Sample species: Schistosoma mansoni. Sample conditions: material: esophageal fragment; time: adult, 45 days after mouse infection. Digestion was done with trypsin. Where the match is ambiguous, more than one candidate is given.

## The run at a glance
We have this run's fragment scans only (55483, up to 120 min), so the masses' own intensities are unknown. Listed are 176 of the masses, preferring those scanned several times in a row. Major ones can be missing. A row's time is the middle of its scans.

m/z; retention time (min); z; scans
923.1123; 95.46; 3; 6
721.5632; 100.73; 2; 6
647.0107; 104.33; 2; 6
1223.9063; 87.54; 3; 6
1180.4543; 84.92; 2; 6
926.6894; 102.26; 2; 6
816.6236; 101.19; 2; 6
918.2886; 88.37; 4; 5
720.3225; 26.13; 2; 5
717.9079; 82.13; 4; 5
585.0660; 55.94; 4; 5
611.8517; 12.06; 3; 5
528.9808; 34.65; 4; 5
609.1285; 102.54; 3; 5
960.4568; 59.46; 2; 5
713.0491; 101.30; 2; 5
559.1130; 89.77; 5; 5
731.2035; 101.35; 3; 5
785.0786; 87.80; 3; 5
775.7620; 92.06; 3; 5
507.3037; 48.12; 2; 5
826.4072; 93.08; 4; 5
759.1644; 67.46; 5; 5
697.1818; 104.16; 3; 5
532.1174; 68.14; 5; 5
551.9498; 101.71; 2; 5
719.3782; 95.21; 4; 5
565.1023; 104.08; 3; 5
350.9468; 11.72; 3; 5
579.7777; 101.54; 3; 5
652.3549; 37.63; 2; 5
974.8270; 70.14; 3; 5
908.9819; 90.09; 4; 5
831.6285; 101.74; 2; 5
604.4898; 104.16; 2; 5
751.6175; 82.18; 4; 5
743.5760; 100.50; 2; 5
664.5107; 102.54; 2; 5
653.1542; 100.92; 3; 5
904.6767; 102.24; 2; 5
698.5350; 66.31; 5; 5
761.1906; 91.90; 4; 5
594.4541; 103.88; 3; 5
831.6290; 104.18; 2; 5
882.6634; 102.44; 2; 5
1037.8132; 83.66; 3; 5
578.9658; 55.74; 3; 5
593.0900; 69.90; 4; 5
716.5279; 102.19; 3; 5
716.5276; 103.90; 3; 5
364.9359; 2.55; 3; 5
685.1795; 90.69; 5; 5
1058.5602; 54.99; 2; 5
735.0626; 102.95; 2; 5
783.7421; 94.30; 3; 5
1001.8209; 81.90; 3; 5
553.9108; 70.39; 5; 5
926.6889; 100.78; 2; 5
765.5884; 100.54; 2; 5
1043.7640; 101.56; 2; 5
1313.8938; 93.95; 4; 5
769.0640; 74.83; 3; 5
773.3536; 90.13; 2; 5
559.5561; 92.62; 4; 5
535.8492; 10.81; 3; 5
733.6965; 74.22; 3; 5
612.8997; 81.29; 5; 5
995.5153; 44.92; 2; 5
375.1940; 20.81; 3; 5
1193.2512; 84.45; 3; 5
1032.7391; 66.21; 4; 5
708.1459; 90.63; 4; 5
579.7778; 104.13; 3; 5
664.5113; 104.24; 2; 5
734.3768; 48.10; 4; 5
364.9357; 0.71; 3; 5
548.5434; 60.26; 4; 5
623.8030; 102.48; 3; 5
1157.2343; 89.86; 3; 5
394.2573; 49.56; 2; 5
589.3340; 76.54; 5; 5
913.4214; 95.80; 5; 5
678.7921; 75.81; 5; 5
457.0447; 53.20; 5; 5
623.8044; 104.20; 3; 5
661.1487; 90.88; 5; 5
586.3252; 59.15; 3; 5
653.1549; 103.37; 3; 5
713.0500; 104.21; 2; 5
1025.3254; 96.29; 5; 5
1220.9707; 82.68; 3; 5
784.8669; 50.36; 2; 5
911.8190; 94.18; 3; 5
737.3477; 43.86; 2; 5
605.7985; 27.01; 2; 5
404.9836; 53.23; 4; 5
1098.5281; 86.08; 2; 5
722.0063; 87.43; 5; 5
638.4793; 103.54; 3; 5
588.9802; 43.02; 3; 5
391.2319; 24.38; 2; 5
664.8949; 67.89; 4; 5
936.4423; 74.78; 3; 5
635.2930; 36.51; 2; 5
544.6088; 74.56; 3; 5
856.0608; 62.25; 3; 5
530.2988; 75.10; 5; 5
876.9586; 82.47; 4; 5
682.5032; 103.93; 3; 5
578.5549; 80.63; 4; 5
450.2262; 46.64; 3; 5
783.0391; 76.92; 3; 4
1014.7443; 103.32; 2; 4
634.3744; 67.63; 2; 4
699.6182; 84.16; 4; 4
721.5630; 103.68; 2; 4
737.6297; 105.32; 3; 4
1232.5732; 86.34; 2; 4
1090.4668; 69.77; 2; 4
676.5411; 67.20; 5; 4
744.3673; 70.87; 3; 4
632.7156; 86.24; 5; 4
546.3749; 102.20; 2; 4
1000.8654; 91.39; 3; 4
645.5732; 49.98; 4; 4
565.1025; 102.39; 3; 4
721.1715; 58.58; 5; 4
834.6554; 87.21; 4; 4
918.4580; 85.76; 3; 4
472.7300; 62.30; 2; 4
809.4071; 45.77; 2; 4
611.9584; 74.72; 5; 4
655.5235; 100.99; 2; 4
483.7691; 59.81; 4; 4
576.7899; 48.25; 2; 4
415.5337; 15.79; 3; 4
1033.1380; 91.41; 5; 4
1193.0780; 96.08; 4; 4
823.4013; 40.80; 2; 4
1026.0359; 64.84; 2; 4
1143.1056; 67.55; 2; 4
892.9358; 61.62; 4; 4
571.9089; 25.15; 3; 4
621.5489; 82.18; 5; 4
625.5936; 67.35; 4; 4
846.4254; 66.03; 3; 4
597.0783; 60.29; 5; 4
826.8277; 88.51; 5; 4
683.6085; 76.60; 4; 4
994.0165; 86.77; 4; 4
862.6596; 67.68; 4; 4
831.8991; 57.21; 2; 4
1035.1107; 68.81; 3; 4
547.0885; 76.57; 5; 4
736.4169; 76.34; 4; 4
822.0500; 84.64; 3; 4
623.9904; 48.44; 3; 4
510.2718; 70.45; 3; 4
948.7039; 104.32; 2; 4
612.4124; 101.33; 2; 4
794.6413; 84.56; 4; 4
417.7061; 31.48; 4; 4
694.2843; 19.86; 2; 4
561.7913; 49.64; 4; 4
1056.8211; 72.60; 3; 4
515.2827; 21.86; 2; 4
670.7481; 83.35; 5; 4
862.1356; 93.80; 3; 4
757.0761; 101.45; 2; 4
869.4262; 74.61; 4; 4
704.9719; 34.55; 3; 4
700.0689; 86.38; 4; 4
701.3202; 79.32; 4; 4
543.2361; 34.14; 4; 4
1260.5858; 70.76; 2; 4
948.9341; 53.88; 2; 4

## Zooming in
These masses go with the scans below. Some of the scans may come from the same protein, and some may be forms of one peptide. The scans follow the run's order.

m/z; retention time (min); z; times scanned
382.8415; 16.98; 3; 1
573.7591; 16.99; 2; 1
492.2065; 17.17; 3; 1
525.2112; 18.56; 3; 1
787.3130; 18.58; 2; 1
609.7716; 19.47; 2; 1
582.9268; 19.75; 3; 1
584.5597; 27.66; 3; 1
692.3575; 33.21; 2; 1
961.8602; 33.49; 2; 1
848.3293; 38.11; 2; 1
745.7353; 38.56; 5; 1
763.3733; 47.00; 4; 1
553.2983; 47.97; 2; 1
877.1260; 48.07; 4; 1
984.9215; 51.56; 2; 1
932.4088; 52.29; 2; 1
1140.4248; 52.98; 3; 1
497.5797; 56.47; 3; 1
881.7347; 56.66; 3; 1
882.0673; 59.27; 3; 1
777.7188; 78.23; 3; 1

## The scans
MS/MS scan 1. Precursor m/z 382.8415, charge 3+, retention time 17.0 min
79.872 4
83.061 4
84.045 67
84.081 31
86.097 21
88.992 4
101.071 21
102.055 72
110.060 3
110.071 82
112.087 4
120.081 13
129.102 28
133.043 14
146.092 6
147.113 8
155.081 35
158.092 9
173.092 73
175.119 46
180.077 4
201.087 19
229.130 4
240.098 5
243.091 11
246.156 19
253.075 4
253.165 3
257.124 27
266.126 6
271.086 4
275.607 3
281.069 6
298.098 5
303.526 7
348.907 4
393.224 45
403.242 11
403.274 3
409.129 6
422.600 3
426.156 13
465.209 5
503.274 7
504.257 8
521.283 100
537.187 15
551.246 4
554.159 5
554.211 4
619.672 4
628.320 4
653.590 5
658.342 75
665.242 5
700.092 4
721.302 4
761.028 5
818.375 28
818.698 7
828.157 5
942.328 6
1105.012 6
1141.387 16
Interpreted peaks: E-H2O immonium (84.045) | Q immonium (101.071) | E immonium (102.055) | H immonium (110.071) | R-NH3 immonium (112.087) | F immonium (120.081) | C(cam) immonium (133.043) | y(1)-NH3 (158.092) | a(2) (173.092) | y(1) (175.119) | b(2) (201.087) | y(2)-NH3 (229.130) | y(2) (246.156) | HQ internal (266.126) | C(cam)H internal (298.098) | y(3) (393.224) | QC(cam)H internal (426.156) | y(7)-NH3++ (465.209) | y(4)-H2O (503.274) | y(4)-NH3 (504.257) | y(4) (521.283) | QC(cam)HQ internal (554.211) | y(5) (658.342) | y(6) (818.375)
Proposed sequence: AEQC(cam)HQFAR (prob. 0.99)

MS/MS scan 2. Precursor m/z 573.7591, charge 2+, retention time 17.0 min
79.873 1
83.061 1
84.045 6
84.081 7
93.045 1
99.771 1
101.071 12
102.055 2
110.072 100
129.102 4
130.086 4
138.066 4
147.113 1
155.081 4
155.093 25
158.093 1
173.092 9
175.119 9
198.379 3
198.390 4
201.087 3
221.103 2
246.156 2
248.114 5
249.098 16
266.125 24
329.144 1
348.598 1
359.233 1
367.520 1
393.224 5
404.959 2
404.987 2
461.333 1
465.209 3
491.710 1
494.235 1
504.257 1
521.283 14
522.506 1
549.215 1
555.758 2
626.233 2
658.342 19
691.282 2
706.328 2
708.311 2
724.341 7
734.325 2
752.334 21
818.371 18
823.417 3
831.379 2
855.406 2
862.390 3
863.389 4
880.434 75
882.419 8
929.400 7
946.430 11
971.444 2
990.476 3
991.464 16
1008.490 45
Same neutral mass as scan 1, at another charge and at about the same time. Recurring here: scan 1's b(2), y(1), y(2), y(3), y(4), y(5) and y(6).
Interpreted peaks: E-H2O immonium (84.045) | Q immonium (101.071) | E immonium (102.055) | H immonium (110.072) | y(1)-NH3 (158.093) | a(2) (173.092) | y(1) (175.119) | b(2) (201.087) | y(2) (246.156) | b(3) (329.144) | y(3) (393.224) | y(7)-NH3++ (465.209) | y(4)-NH3 (504.257) | y(4) (521.283) | b(5) (626.233) | y(5) (658.342) | y(6) (818.371) | y(7)-NH3 (929.400) | y(7) (946.430)
Proposed sequence: AEQC(cam)HQFAR (prob. 0.99)

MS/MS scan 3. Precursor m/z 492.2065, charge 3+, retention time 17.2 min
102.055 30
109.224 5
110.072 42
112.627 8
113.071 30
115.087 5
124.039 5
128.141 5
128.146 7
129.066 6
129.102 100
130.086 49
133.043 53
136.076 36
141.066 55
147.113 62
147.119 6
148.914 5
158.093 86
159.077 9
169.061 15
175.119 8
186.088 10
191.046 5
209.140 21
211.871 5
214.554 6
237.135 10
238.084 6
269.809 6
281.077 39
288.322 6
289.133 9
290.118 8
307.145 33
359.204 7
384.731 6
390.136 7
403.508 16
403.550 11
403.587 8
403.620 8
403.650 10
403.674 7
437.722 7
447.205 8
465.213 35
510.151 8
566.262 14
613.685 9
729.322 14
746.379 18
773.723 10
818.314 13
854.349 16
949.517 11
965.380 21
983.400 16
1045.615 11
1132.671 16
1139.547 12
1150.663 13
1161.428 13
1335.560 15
Interpreted peaks: E immonium (102.055) | y(1)-H2O (129.102) | y(1)-NH3 (130.086) | C(cam) immonium (133.043) | Y immonium (136.076) | y(1) (147.113) | a(2) (158.093) | b(2)-NH3 (169.061) | b(2) (186.088) | y(2)-H2O (289.133) | y(2)-NH3 (290.118) | y(2) (307.145) | y(4)-H2O (447.205) | y(4) (465.213) | y(5) (566.262) | y(6) (729.322)
Proposed sequence: NAEC(cam)DRYTGTC(cam)K (prob. 0.99)

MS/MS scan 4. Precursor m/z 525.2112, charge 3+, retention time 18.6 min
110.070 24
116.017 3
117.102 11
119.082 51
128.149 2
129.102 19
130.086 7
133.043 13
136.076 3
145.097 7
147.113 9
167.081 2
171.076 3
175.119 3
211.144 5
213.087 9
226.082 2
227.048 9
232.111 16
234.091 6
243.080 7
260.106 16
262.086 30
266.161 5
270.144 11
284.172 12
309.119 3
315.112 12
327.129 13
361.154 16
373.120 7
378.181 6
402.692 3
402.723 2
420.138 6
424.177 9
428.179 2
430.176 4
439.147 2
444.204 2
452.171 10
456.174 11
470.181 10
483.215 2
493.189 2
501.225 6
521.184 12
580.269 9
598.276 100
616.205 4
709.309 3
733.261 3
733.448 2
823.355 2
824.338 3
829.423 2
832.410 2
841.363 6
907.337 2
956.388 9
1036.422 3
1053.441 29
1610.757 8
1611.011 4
Interpreted peaks: H immonium (110.070) | y(1)-H2O (129.102) | y(1)-NH3 (130.086) | C(cam) immonium (133.043) | y(1) (147.113) | PD internal (213.087) | C(cam)V-CO internal (232.111) | a(2) (234.091) | C(cam)V internal (260.106) | b(2) (262.086) | y(2)-H2O (266.161) | y(2) (284.172) | PGC(cam) internal (315.112) | PDN internal (327.129) | b(3) (361.154) | C(cam)PD internal (373.120) | C(cam)VC(cam) internal (420.138) | y(3) (444.204) | PGC(cam)H internal (452.171) | PDNE internal (456.174) | y(8)-NH3++ (470.181) | y(4)-H2O (483.215) | a(4) (493.189) | y(4) (501.225) | b(4) (521.184) | y(5) (598.276) | y(6)-H2O (709.309) | b(6) (733.261) | y(7)-H2O (823.355) | y(7)-NH3 (824.338) | y(7) (841.363) | y(8) (956.388) | y(9)-NH3 (1036.422) | y(9) (1053.441)
Proposed sequence: TC(cam)VC(cam)PDNEPGC(cam)HK (prob. 0.99)

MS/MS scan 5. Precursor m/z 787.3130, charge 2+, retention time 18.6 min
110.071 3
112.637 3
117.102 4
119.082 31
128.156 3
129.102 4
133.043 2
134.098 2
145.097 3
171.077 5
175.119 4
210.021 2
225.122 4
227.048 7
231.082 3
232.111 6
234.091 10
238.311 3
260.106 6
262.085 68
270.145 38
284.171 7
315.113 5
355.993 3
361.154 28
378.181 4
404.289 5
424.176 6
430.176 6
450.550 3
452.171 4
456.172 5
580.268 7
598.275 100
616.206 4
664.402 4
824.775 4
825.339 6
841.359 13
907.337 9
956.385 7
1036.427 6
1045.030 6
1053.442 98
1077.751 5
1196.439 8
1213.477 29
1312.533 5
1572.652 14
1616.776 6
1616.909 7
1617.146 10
Same neutral mass as scan 4, in a different charge state and at about the same time. Recurring here: that scan's b(2), b(3), y(2), y(5), y(7), y(8) and y(9).
Interpreted peaks: H immonium (110.071) | y(1)-H2O (129.102) | C(cam) immonium (133.043) | C(cam)V-CO internal (232.111) | a(2) (234.091) | C(cam)V internal (260.106) | b(2) (262.085) | y(2) (284.171) | PGC(cam) internal (315.113) | b(3) (361.154) | PGC(cam)H internal (452.171) | PDNE internal (456.172) | y(5) (598.275) | y(7) (841.359) | y(8) (956.385) | y(9) (1053.442) | y(10)-NH3 (1196.439) | y(10) (1213.477) | y(11) (1312.533)
Proposed sequence: TC(cam)VC(cam)PDNEPGC(cam)HK (prob. 0.99)

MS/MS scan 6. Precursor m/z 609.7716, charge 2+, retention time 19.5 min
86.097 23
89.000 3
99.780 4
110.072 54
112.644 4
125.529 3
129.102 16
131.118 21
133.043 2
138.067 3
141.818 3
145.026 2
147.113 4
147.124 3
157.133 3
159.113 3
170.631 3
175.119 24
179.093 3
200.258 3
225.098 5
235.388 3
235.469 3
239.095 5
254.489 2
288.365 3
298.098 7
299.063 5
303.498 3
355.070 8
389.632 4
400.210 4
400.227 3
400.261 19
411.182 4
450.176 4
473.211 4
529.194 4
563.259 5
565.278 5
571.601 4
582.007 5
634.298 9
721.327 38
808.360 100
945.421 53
Interpreted peaks: L/I immonium (86.097) | H immonium (110.072) | C(cam) immonium (133.043) | y(1) (175.119) | HS internal (225.098) | C(cam)H internal (298.098) | b(3) (411.182) | y(3) (450.176) | y(8)++ (473.211) | y(4) (563.259) | y(5) (634.298) | y(6) (721.327) | y(7) (808.360) | y(8) (945.421)
Proposed sequence: LC(cam)HSSAIC(cam)DR (prob. 0.99)

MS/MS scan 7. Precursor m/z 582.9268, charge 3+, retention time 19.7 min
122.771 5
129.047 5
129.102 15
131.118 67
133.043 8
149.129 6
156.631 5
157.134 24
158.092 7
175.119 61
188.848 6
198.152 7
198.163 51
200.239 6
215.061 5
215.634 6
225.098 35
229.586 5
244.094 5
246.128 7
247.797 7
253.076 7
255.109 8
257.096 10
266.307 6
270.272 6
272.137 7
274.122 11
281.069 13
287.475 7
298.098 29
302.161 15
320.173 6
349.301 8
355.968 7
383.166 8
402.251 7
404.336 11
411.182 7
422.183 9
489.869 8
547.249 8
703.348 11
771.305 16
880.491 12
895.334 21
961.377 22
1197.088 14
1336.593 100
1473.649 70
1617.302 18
Relative to scan 6, the neutral mass is about 528.23 Da heavier. Shared peaks include scan 6's b(3) and y(1). Moved by the same mass: that scan's y(7) to 1336.593 (y(11) here), y(8) to 1473.649 (y(12) here).
Interpreted peaks: C(cam) immonium (133.043) | y(1)-NH3 (158.092) | y(1) (175.119) | a(2) (246.128) | b(2) (274.122) | HSSA internal (383.166) | b(3) (411.182) | y(4) (547.249) | y(5) (703.348) | y(7)-NH3 (961.377) | y(11) (1336.593) | y(12) (1473.649)
Proposed sequence: LC(cam)HSSAIC(cam)DRENER (prob. 0.90)

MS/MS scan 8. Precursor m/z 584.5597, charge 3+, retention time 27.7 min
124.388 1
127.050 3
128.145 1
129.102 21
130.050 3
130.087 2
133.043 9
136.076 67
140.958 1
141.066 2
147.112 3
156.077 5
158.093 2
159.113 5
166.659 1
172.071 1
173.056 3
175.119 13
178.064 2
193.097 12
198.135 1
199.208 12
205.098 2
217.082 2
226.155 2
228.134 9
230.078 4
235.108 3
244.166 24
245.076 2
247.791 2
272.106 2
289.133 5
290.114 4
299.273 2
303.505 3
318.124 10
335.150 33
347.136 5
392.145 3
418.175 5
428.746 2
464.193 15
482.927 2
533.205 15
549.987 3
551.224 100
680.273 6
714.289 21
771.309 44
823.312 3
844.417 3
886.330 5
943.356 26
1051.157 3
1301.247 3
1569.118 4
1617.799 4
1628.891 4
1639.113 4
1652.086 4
Interpreted peaks: a(1) (133.043) | Y immonium (136.076) | y(1)-NH3 (158.093) | GD internal (173.056) | y(1) (175.119) | SE internal (217.082) | GDG internal (230.078) | ED internal (245.076) | b(2)-NH3 (272.106) | b(2) (289.133) | y(2)-NH3 (318.124) | y(2) (335.150) | EDF internal (392.145) | b(3) (418.175) | y(3) (464.193) | b(4) (533.205) | y(4) (551.224) | b(5) (680.273) | y(5) (714.289) | y(6) (771.309) | y(7) (886.330) | y(8) (943.356)
Proposed sequence: C(cam)KEDFEGDGYSEC(cam)R (prob. 0.98)

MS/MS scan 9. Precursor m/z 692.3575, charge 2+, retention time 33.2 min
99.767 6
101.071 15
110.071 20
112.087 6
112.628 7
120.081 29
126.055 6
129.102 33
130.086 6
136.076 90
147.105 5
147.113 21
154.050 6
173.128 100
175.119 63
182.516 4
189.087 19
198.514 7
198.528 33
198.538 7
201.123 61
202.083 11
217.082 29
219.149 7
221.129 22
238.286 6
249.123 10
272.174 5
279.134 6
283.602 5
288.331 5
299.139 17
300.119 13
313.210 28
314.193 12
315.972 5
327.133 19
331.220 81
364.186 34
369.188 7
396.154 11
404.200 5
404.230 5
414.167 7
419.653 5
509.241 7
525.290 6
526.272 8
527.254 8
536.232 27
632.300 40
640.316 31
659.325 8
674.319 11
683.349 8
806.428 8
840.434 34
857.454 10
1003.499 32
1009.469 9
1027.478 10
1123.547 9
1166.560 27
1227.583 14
Interpreted peaks: R-NH3 immonium (112.087) | Y immonium (136.076) | a(2) (173.128) | y(1) (175.119) | b(2) (201.123) | YY-CO internal (299.139) | y(2)-H2O (313.210) | y(2)-NH3 (314.193) | YY internal (327.133) | y(2) (331.220) | b(3) (364.186) | PDR internal (369.188) | YYS-H2O internal (396.154) | YYS internal (414.167) | b(4)-H2O (509.241) | y(4)-H2O (525.290) | y(4)-NH3 (526.272) | b(4) (527.254) | y(5)-NH3 (640.316) | parent-H2O++ (683.349) | y(7)-NH3 (840.434) | y(7) (857.454) | y(8)-NH3 (1003.499) | y(9)-NH3 (1166.560)
Proposed sequence: TVYYSINPDRR (prob. 0.98)

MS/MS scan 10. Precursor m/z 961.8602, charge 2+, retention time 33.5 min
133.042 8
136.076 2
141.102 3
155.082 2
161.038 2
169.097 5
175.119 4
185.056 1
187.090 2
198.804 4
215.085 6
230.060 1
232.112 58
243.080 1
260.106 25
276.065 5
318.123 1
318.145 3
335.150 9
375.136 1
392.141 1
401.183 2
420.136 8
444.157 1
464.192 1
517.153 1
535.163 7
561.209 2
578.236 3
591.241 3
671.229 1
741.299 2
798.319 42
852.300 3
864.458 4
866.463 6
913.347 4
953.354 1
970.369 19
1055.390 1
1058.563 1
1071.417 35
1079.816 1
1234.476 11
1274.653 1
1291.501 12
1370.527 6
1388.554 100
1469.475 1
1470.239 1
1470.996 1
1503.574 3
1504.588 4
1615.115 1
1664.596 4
Interpreted peaks: a(1) (133.042) | Y immonium (136.076) | PG internal (155.082) | y(1) (175.119) | a(2) (232.112) | b(2) (260.106) | C(cam)D internal (276.065) | y(2)-NH3 (318.123) | PGY internal (318.145) | y(2) (335.150) | VC(cam)D internal (375.136) | a(3) (392.141) | b(3) (420.136) | y(3) (464.192) | b(4)-H2O (517.153) | b(4) (535.163) | y(4)-NH3 (561.209) | y(4) (578.236) | PGYTGD internal (591.241) | b(6)-H2O (671.229) | y(5) (741.299) | y(6) (798.319) | b(7) (852.300) | y(7) (913.347) | b(8) (953.354) | y(8) (970.369) | y(9) (1071.417) | y(10) (1234.476) | y(11) (1291.501) | y(12) (1388.554) | y(13) (1503.574) | y(13) M+1 (1504.588)
Proposed sequence: C(cam)VC(cam)DPGYTGDGYNEC(cam)R (prob. 0.99)

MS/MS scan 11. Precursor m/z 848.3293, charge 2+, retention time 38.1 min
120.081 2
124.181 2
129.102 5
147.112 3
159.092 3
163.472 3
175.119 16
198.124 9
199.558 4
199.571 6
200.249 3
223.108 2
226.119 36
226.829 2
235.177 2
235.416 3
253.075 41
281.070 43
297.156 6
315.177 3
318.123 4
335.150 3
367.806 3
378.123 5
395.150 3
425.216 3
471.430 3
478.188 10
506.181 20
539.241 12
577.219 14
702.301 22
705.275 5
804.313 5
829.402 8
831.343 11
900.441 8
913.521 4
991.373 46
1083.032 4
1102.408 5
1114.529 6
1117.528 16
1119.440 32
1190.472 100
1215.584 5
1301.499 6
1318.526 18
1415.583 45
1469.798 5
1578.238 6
Interpreted peaks: F immonium (120.081) | y(1) (175.119) | PQ-CO internal (198.124) | PQ internal (226.119) | a(2) (253.075) | b(2) (281.070) | PQA internal (297.156) | y(2)-NH3 (318.123) | y(2) (335.150) | b(3) (378.123) | PQAQ internal (425.216) | a(4) (478.188) | b(4) (506.181) | y(4) (539.241) | b(5) (577.219) | y(5) (702.301) | b(6) (705.275) | y(6) (831.343) | y(7) (991.373) | y(8)-NH3 (1102.408) | y(8) (1119.440) | y(9) (1190.472) | y(10)-NH3 (1301.499) | y(10) (1318.526) | y(11) (1415.583)
Proposed sequence: C(pyrocam)HPQAQC(cam)EYGFC(cam)R (prob. 0.75)

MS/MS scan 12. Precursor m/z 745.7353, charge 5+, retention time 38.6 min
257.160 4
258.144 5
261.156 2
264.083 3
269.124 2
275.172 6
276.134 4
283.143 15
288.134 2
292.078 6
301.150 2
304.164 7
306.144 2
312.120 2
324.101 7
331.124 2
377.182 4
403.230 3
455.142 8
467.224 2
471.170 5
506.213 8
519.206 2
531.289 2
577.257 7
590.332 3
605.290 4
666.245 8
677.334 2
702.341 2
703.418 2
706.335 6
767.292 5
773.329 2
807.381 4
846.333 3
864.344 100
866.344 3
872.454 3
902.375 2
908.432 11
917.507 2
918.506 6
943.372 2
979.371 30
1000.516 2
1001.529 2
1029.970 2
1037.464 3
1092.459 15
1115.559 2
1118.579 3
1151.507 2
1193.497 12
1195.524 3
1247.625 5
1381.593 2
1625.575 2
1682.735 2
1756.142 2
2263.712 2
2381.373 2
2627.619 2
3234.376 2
Interpreted peaks: b(3) (276.134) | GFT-H2O internal (288.134) | GFT internal (306.144) | TGDG internal (331.124) | b(4) (377.182) | HTID internal (467.224) | y(5) (506.213) | y(6) (666.245) | y(7) (767.292) | y(8)-H2O (846.333) | y(8) (864.344) | y(9) (979.371) | y(10) (1092.459) | y(22)-H2O++ (1151.507) | y(11) (1193.497)
Proposed sequence: AGFTGDGVSVC(cam)KPESVGREDATSSHTIDPTC(cam)GGGC(cam)R (prob. 0.90)

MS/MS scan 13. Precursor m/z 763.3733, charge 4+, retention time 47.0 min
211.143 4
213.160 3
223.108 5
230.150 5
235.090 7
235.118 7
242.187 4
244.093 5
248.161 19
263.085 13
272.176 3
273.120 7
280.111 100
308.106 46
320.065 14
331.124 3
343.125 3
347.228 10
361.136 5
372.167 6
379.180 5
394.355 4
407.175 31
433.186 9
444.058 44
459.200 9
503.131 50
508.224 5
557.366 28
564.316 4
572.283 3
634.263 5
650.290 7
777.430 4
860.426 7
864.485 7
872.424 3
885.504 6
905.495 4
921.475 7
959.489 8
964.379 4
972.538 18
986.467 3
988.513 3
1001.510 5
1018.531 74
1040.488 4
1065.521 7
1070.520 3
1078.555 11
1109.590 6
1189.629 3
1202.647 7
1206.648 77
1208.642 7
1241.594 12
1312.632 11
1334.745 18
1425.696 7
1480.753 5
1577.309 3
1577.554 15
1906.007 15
Interpreted peaks: PI internal (211.143) | IV internal (213.160) | y(2)-H2O (230.150) | PH internal (235.118) | IK internal (242.187) | DQ internal (244.093) | y(2) (248.161) | SGQ internal (273.120) | a(2) (280.111) | b(2) (308.106) | SDQ internal (331.124) | y(3) (347.228) | TGSD internal (361.136) | GQW internal (372.167) | a(3) (379.180) | b(3) (407.175) | SGQW internal (459.200) | b(4) (508.224) | y(5) (557.366) | b(6)-H2O (634.263) | PHSAQE internal (650.290) | y(8) (885.504) | b(9)-H2O (964.379) | y(9) (972.538) | y(19)++ (1078.555) | y(10) (1109.590) | y(11)-NH3 (1189.629) | y(11) (1206.648) | y(12) (1334.745) | y(17) (1906.007)
Proposed sequence: C(cam)FVTGSDQSYSGQWIKPHSAQEPIVTK (prob. 0.99)

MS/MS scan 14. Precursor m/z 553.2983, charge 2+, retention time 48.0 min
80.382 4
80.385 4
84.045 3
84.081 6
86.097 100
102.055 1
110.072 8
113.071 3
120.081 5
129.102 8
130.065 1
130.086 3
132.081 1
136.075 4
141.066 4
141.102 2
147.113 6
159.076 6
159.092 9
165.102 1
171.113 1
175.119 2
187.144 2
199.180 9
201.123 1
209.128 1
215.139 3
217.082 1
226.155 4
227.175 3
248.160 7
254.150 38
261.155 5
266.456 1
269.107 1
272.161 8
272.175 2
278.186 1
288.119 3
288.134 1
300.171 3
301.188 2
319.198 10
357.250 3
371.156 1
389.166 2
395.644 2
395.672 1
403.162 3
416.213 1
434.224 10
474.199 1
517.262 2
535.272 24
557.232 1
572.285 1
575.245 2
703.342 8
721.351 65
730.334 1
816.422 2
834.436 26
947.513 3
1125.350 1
Interpreted peaks: K-NH3 immonium (84.081) | L/I immonium (86.097) | y(1)-H2O (129.102) | y(1)-NH3 (130.086) | b(2)-H2O (141.066) | y(1) (147.113) | b(2) (159.076) | W immonium (159.092) | TL-CO internal (187.144) | LL-CO internal (199.180) | TL internal (215.139) | TD internal (217.082) | LL internal (227.175) | y(2) (248.160) | b(3)-H2O (254.150) | b(3) (272.161) | LW-CO internal (272.175) | TDA internal (288.119) | WT internal (288.134) | LW internal (300.171) | y(3)-H2O (301.188) | y(3) (319.198) | TDAT internal (389.166) | WTD internal (403.162) | y(4)-H2O (416.213) | y(4) (434.224) | WTDA internal (474.199) | y(5)-H2O (517.262) | y(5) (535.272) | y(6)-H2O (703.342) | y(6) (721.351) | y(7)-H2O (816.422) | y(7) (834.436) | y(8) (947.513)
Proposed sequence: GTLLWTDATK (prob. 0.99)

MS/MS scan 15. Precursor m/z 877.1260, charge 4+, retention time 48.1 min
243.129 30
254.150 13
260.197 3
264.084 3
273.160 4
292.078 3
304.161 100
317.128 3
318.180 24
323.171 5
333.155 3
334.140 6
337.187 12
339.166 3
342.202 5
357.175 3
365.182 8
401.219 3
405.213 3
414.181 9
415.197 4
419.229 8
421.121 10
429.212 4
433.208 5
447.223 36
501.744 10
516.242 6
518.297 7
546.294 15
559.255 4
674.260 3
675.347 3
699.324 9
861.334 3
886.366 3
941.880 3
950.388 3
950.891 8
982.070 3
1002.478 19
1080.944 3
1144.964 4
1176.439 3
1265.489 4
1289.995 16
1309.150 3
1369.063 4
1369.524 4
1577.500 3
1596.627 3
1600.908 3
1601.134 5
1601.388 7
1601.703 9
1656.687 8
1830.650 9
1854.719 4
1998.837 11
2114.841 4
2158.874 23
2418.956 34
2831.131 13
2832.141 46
Interpreted peaks: PGV internal (254.150) | C(cam)M-CO internal (264.084) | C(cam)M internal (292.078) | y(2) (304.161) | GVC(cam) internal (317.128) | b(3) (318.180) | EVQ-H2O internal (339.166) | IEV internal (342.202) | EVQ internal (357.175) | PGVC(cam) internal (414.181) | a(4) (419.229) | C(cam)ME internal (421.121) | b(4)-H2O (429.212) | b(4) (447.223) | y(8)++ (501.744) | y(4) (516.242) | a(5) (518.297) | b(5) (546.294) | y(9)++ (559.255) | PGVC(cam)ME internal (674.260) | y(14)++ (886.366) | y(15)-NH3++ (941.880) | y(15)++ (950.388) | y(8) (1002.478) | y(20)++ (1289.995) | y(13) (1656.687) | y(16) (1998.837) | y(17) (2158.874) | y(19) (2418.956) | y(23) (2832.141)
Proposed sequence: GFIEVQPGVC(cam)MEC(cam)VQDNC(cam)HQDAVC(cam)RPDER (prob. 0.99)

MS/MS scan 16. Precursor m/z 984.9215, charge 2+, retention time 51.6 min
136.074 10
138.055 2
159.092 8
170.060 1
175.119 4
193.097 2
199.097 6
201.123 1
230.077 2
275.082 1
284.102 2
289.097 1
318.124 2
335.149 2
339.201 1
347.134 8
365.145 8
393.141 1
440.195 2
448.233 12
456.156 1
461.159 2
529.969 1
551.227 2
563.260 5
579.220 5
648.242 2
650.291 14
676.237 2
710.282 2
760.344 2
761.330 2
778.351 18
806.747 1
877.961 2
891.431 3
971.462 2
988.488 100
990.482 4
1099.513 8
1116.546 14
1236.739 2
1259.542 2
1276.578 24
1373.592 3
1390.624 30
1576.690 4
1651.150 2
Interpreted peaks: Y immonium (136.074) | W immonium (159.092) | y(1) (175.119) | b(3) (230.077) | NC(cam) internal (275.082) | C(cam)Q internal (289.097) | y(2)-NH3 (318.124) | y(2) (335.149) | QPI internal (339.201) | a(4) (365.145) | b(4) (393.141) | y(3) (448.233) | WNC(cam) internal (461.159) | a(5) (551.227) | y(4) (563.260) | b(5) (579.220) | y(5) (650.291) | b(6)-NH3 (676.237) | y(6)-H2O (760.344) | y(6)-NH3 (761.330) | y(6) (778.351) | y(7) (891.431) | y(8)-NH3 (971.462) | y(8) (988.488) | y(9)-NH3 (1099.513) | y(9) (1116.546) | y(10)-NH3 (1259.542) | y(10) (1276.578) | y(11)-NH3 (1373.592) | y(11) (1390.624) | y(12) (1576.690)
Proposed sequence: GDGYWNC(cam)QPIQSDLC(cam)R (prob. 0.99)

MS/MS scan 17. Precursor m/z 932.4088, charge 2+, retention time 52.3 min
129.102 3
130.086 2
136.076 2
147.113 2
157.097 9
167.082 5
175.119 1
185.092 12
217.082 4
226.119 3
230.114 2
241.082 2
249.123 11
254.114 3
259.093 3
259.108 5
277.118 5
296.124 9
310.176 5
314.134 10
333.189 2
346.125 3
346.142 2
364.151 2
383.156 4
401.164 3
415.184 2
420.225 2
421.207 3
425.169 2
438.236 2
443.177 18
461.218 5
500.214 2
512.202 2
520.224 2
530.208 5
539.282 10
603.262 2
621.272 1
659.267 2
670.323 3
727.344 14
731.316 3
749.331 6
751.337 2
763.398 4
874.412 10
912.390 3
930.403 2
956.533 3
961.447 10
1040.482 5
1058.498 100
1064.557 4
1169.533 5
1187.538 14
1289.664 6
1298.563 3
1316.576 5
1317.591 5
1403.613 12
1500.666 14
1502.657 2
Interpreted peaks: y(1)-H2O (129.102) | y(1)-NH3 (130.086) | Y immonium (136.076) | y(1) (147.113) | SP-CO internal (157.097) | SP-H2O internal (167.082) | SP internal (185.092) | SE internal (217.082) | TQ internal (230.114) | EE-H2O internal (241.082) | a(2) (249.123) | EE internal (259.093) | b(2)-H2O (259.108) | b(2) (277.118) | PSE-H2O internal (296.124) | y(2) (310.176) | PSE internal (314.134) | SEE internal (346.125) | b(3)-H2O (346.142) | b(3) (364.151) | SPSE internal (401.164) | y(3)-H2O (420.225) | y(3)-NH3 (421.207) | y(3) (438.236) | PSEE internal (443.177) | PSFGM internal (520.224) | y(4) (539.282) | PSFGMT internal (621.272) | b(6)-H2O (659.267) | y(5) (670.323) | y(6) (727.344) | y(7) (874.412) | y(8) (961.447) | y(9)-H2O (1040.482) | y(9) (1058.498) | y(10)-H2O (1169.533) | y(10) (1187.538) | y(11)-H2O (1298.563) | y(11) (1316.576) | y(11) M+1 (1317.591) | y(12) (1403.613) | y(13) (1500.666)
Proposed sequence: EFSPSEEPSFGMTQYK (prob. 0.99)
Likely also present: TVESHQNTTNTC(cam)ESTSFEVSSIPQSTIITTDASR, charge 4, m/z 932.94; its peaks: y(1) (175.119) | y(3) (333.189) | y(7) (763.398) | y(10) (1064.557) | y(12) (1289.664)

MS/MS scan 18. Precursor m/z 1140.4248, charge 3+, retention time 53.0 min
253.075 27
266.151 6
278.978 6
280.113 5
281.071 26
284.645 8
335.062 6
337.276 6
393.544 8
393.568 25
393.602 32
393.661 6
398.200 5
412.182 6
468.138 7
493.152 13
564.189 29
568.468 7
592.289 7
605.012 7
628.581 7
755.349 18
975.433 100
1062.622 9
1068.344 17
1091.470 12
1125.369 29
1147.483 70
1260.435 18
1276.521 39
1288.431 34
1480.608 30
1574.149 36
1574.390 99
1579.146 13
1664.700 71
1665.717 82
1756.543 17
Interpreted peaks: a(2) (253.075) | b(2) (281.071) | PDAQ internal (412.182) | C(cam)FC(cam) internal (468.138) | b(4) (493.152) | b(5) (564.189) | y(4) (592.289) | y(5) (755.349) | y(7) (975.433) | b(9) (1068.344) | b(10) (1125.369) | y(9) (1147.483) | a(11) (1260.435) | y(10) (1276.521) | b(11) (1288.431) | y(12) (1480.608) | y(14) (1664.700) | y(14) M+1 (1665.717)
Proposed sequence: C(pyrocam)HPDAQC(cam)TDGYC(cam)FC(cam)PSGFEGDGYYEC(cam)KR (prob. 0.40)

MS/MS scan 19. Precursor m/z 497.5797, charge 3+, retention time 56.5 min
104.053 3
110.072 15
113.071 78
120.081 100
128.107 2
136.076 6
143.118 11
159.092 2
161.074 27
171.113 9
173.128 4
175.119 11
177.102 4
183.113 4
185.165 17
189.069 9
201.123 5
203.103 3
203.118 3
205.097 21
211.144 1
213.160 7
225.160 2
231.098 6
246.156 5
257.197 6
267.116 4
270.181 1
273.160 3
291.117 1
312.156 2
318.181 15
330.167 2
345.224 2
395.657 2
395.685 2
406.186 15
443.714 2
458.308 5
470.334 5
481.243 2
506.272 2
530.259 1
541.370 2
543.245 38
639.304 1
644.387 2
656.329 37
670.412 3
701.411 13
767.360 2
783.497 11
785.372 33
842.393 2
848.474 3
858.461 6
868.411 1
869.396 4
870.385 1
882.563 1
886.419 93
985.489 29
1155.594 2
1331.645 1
Interpreted peaks: M immonium (104.053) | H immonium (110.072) | F immonium (120.081) | GL-CO internal (143.118) | a(2) (161.074) | GL internal (171.113) | VT-CO internal (173.128) | y(1) (175.119) | FG-CO internal (177.102) | VT-H2O internal (183.113) | LV-CO internal (185.165) | b(2) (189.069) | VT internal (201.123) | TE-CO internal (203.103) | FG internal (205.097) | LV internal (213.160) | TE internal (231.098) | y(2) (246.156) | GLV internal (270.181) | VTE-H2O internal (312.156) | FGL internal (318.181) | VTE internal (330.167) | y(3) (406.186) | y(7)++ (443.714) | TELH internal (481.243) | y(4) (543.245) | y(5)-NH3 (639.304) | y(5) (656.329) | y(6)-H2O (767.360) | y(6) (785.372) | y(7)-H2O (868.411) | y(7)-NH3 (869.396) | y(7) (886.419) | y(8) (985.489) | y(10) (1155.594)
Proposed sequence: GMFGLVTELHC(cam)AR (prob. 0.99)

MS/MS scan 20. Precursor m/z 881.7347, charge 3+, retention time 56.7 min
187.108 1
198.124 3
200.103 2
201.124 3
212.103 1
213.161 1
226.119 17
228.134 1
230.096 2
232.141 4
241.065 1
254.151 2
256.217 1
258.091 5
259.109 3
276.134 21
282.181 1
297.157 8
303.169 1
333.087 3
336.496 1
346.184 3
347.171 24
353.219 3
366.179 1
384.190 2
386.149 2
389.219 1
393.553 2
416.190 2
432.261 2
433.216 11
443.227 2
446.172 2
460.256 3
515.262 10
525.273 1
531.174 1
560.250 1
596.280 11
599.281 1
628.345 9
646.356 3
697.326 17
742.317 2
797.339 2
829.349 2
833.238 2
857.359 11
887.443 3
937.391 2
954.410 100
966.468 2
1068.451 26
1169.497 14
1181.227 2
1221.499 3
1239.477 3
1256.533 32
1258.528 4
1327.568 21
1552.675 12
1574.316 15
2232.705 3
Interpreted peaks: SV internal (187.108) | PQ-CO internal (198.124) | QA internal (200.103) | LS internal (201.124) | NP internal (212.103) | VL internal (213.161) | PQ internal (226.119) | C(cam)P-CO internal (230.096) | y(2) (232.141) | C(cam)P internal (258.091) | b(2)-NH3 (259.109) | b(2) (276.134) | PQA internal (297.157) | GDC(cam) internal (333.087) | y(3) (346.184) | b(3) (347.171) | PQAS internal (384.190) | C(cam)PQ internal (386.149) | y(4)-NH3 (416.190) | a(4) (432.261) | y(4) (433.216) | b(4)-NH3 (443.227) | LGDC(cam) internal (446.172) | b(4) (460.256) | y(5) (596.280) | PQASTN internal (599.281) | b(6)-H2O (628.345) | b(6) (646.356) | y(6) (697.326) | y(7) (857.359) | y(8)-NH3 (937.391) | y(8) (954.410) | y(9) (1068.451) | y(10) (1169.497) | y(11) (1256.533) | y(12) (1327.568) | y(14) (1552.675)
Proposed sequence: FQALSVLGDC(cam)PQASTNPC(cam)TYSNGR (prob. 0.99)

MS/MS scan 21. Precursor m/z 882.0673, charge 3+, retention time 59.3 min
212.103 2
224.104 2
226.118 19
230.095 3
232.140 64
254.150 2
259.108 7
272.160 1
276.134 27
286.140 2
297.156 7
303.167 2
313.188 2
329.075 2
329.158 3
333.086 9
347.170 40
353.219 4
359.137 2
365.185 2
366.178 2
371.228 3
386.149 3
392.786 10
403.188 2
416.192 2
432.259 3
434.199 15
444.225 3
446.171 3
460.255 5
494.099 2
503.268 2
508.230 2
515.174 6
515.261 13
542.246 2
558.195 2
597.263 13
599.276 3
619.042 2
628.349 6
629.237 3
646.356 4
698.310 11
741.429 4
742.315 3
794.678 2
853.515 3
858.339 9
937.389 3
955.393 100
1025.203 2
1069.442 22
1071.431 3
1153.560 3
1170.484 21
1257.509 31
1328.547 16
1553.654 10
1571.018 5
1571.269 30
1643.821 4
Compared with scan 20, this peptide measures about 1.00 Da heavier. Shared peaks include that scan's b(2), b(3), b(4), b(6) and y(2). Moved by the same mass: scan 20's y(6) to 698.310, y(7) to 858.339, y(8) to 955.393, y(9) to 1069.442, y(10) to 1170.484.
Interpreted peaks: NP internal (212.103) | PQ internal (226.118) | y(2) (232.140) | ALS-H2O internal (254.150) | b(2)-NH3 (259.108) | ALS internal (272.160) | b(2) (276.134) | LGD internal (286.140) | PQA internal (297.156) | QAL internal (313.188) | b(3)-H2O (329.158) | GDC(cam) internal (333.086) | b(3) (347.170) | PC(cam)T internal (359.137) | ALSV internal (371.228) | C(cam)PQ internal (386.149) | y(4)-H2O (416.192) | a(4) (432.259) | y(4) (434.199) | LGDC(cam) internal (446.171) | b(4) (460.255) | y(5) (597.263) | PQASTN internal (599.276) | b(6)-H2O (628.349) | b(6) (646.356) | y(6) (698.310) | b(7)-H2O (741.429) | y(7) (858.339) | y(8)-H2O (937.389) | y(8) (955.393) | y(9) (1069.442) | y(10) (1170.484) | y(11) (1257.509) | y(12) (1328.547) | y(14) (1553.654)
Proposed sequence: FQALSVLGDC(cam)PQASTNPC(cam)TYSN(deam)GR (prob. 0.90)

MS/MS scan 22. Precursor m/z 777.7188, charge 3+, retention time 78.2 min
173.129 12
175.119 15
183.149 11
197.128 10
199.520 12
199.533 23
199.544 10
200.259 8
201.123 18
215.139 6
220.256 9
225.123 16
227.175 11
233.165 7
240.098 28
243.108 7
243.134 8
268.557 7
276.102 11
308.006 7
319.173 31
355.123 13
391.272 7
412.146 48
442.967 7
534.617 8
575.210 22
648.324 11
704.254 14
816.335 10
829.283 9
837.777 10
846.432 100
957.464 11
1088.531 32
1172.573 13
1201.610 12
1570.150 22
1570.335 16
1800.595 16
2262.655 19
Interpreted peaks: IS-CO internal (173.129) | y(1) (175.119) | TI-H2O internal (197.128) | IS internal (201.123) | TI internal (215.139) | EI-H2O internal (225.123) | LL internal (227.175) | b(2) (240.098) | NQ internal (243.108) | EI internal (243.134) | y(3) (319.173) | b(3) (355.123) | b(4) (412.146) | b(5) (575.210) | y(6) (648.324) | b(6) (704.254) | y(8) (846.432) | y(9)-NH3 (957.464) | y(10) (1088.531) | y(11) (1201.610)
Proposed sequence: (pyro)-QQDGYEISLLINQPTITDSGR (prob. 0.99)

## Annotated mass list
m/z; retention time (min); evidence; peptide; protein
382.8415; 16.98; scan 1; AEQC(cam)HQFAR; Egf-like domain protein (A0A5K4ESR8)
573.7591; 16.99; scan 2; AEQC(cam)HQFAR; Egf-like domain protein (A0A5K4ESR8)
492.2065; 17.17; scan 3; NAEC(cam)DRYTGTC(cam)K; Egf-like domain protein (A0A5K4ESR8)
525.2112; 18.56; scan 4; TC(cam)VC(cam)PDNEPGC(cam)HK; Egf-like domain protein (A0A5K4ESR8)
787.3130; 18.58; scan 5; TC(cam)VC(cam)PDNEPGC(cam)HK; Egf-like domain protein (A0A5K4ESR8)
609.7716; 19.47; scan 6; LC(cam)HSSAIC(cam)DR; Egf-like domain protein (A0A5K4ESR8)
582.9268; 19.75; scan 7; LC(cam)HSSAIC(cam)DRENER; Egf-like domain protein (A0A5K4ESR8)
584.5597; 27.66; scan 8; C(cam)KEDFEGDGYSEC(cam)R; Egf-like domain protein (A0A5K4ESR8)
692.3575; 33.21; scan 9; TVYYSINPDRR; Egf-like domain protein (A0A5K4ESR8)
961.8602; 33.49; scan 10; C(cam)VC(cam)DPGYTGDGYNEC(cam)R; Egf-like domain protein (A0A5K4ESR8)
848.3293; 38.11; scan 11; C(pyrocam)HPQAQC(cam)EYGFC(cam)R (uncertain); Egf-like domain protein (A0A5K4ESR8), if the peptide is right
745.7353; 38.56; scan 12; AGFTGDGVSVC(cam)KPESVGREDATSSHTIDPTC(cam)GGGC(cam)R; Egf-like domain protein (A0A5K4ESR8)
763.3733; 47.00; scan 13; C(cam)FVTGSDQSYSGQWIKPHSAQEPIVTK; Egf-like domain protein (A0A5K4ESR8)
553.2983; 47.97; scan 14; GTLLWTDATK; Egf-like domain protein (A0A5K4ESR8)
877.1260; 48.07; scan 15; GFIEVQPGVC(cam)MEC(cam)VQDNC(cam)HQDAVC(cam)RPDER; Egf-like domain protein (A0A5K4ESR8)
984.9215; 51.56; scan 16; GDGYWNC(cam)QPIQSDLC(cam)R; Egf-like domain protein (A0A5K4ESR8)
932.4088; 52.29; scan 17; EFSPSEEPSFGMTQYK; Egf-like domain protein (A0A5K4ESR8)
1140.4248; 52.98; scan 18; C(pyrocam)HPDAQC(cam)TDGYC(cam)FC(cam)PSGFEGDGYYEC(cam)KR (only a guess); Egf-like domain protein (A0A5K4ESR8), if the peptide is right
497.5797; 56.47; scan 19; GMFGLVTELHC(cam)AR; Egf-like domain protein (A0A5K4ESR8)
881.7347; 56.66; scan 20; FQALSVLGDC(cam)PQASTNPC(cam)TYSNGR; Egf-like domain protein (A0A5K4ESR8)
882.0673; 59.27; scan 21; FQALSVLGDC(cam)PQASTNPC(cam)TYSN(deam)GR; Egf-like domain protein (A0A5K4ESR8)
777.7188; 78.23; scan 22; (pyro)-QQDGYEISLLINQPTITDSGR; Egf-like domain protein (A0A5K4ESR8)

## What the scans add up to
- Scans 1, 2, 3, 4, 5, 6, 7, 8, 9, 10, 12, 13, 14, 15, 16, 17, 19, 20, 21 and 22: 17 peptides of Egf-like domain protein (A0A5K4ESR8). These scans cover residues 1338-1353, 1455-1468, 1499-1523, 1578-1606, 1617-1652, 1655-1666, 1685-1698, 1747-1773, 1776-1796, 2027-2039, 2055-2091, 2103-2126 and 2141-2153 of its 2155 residues. Scans 11 and 18 may belong here too.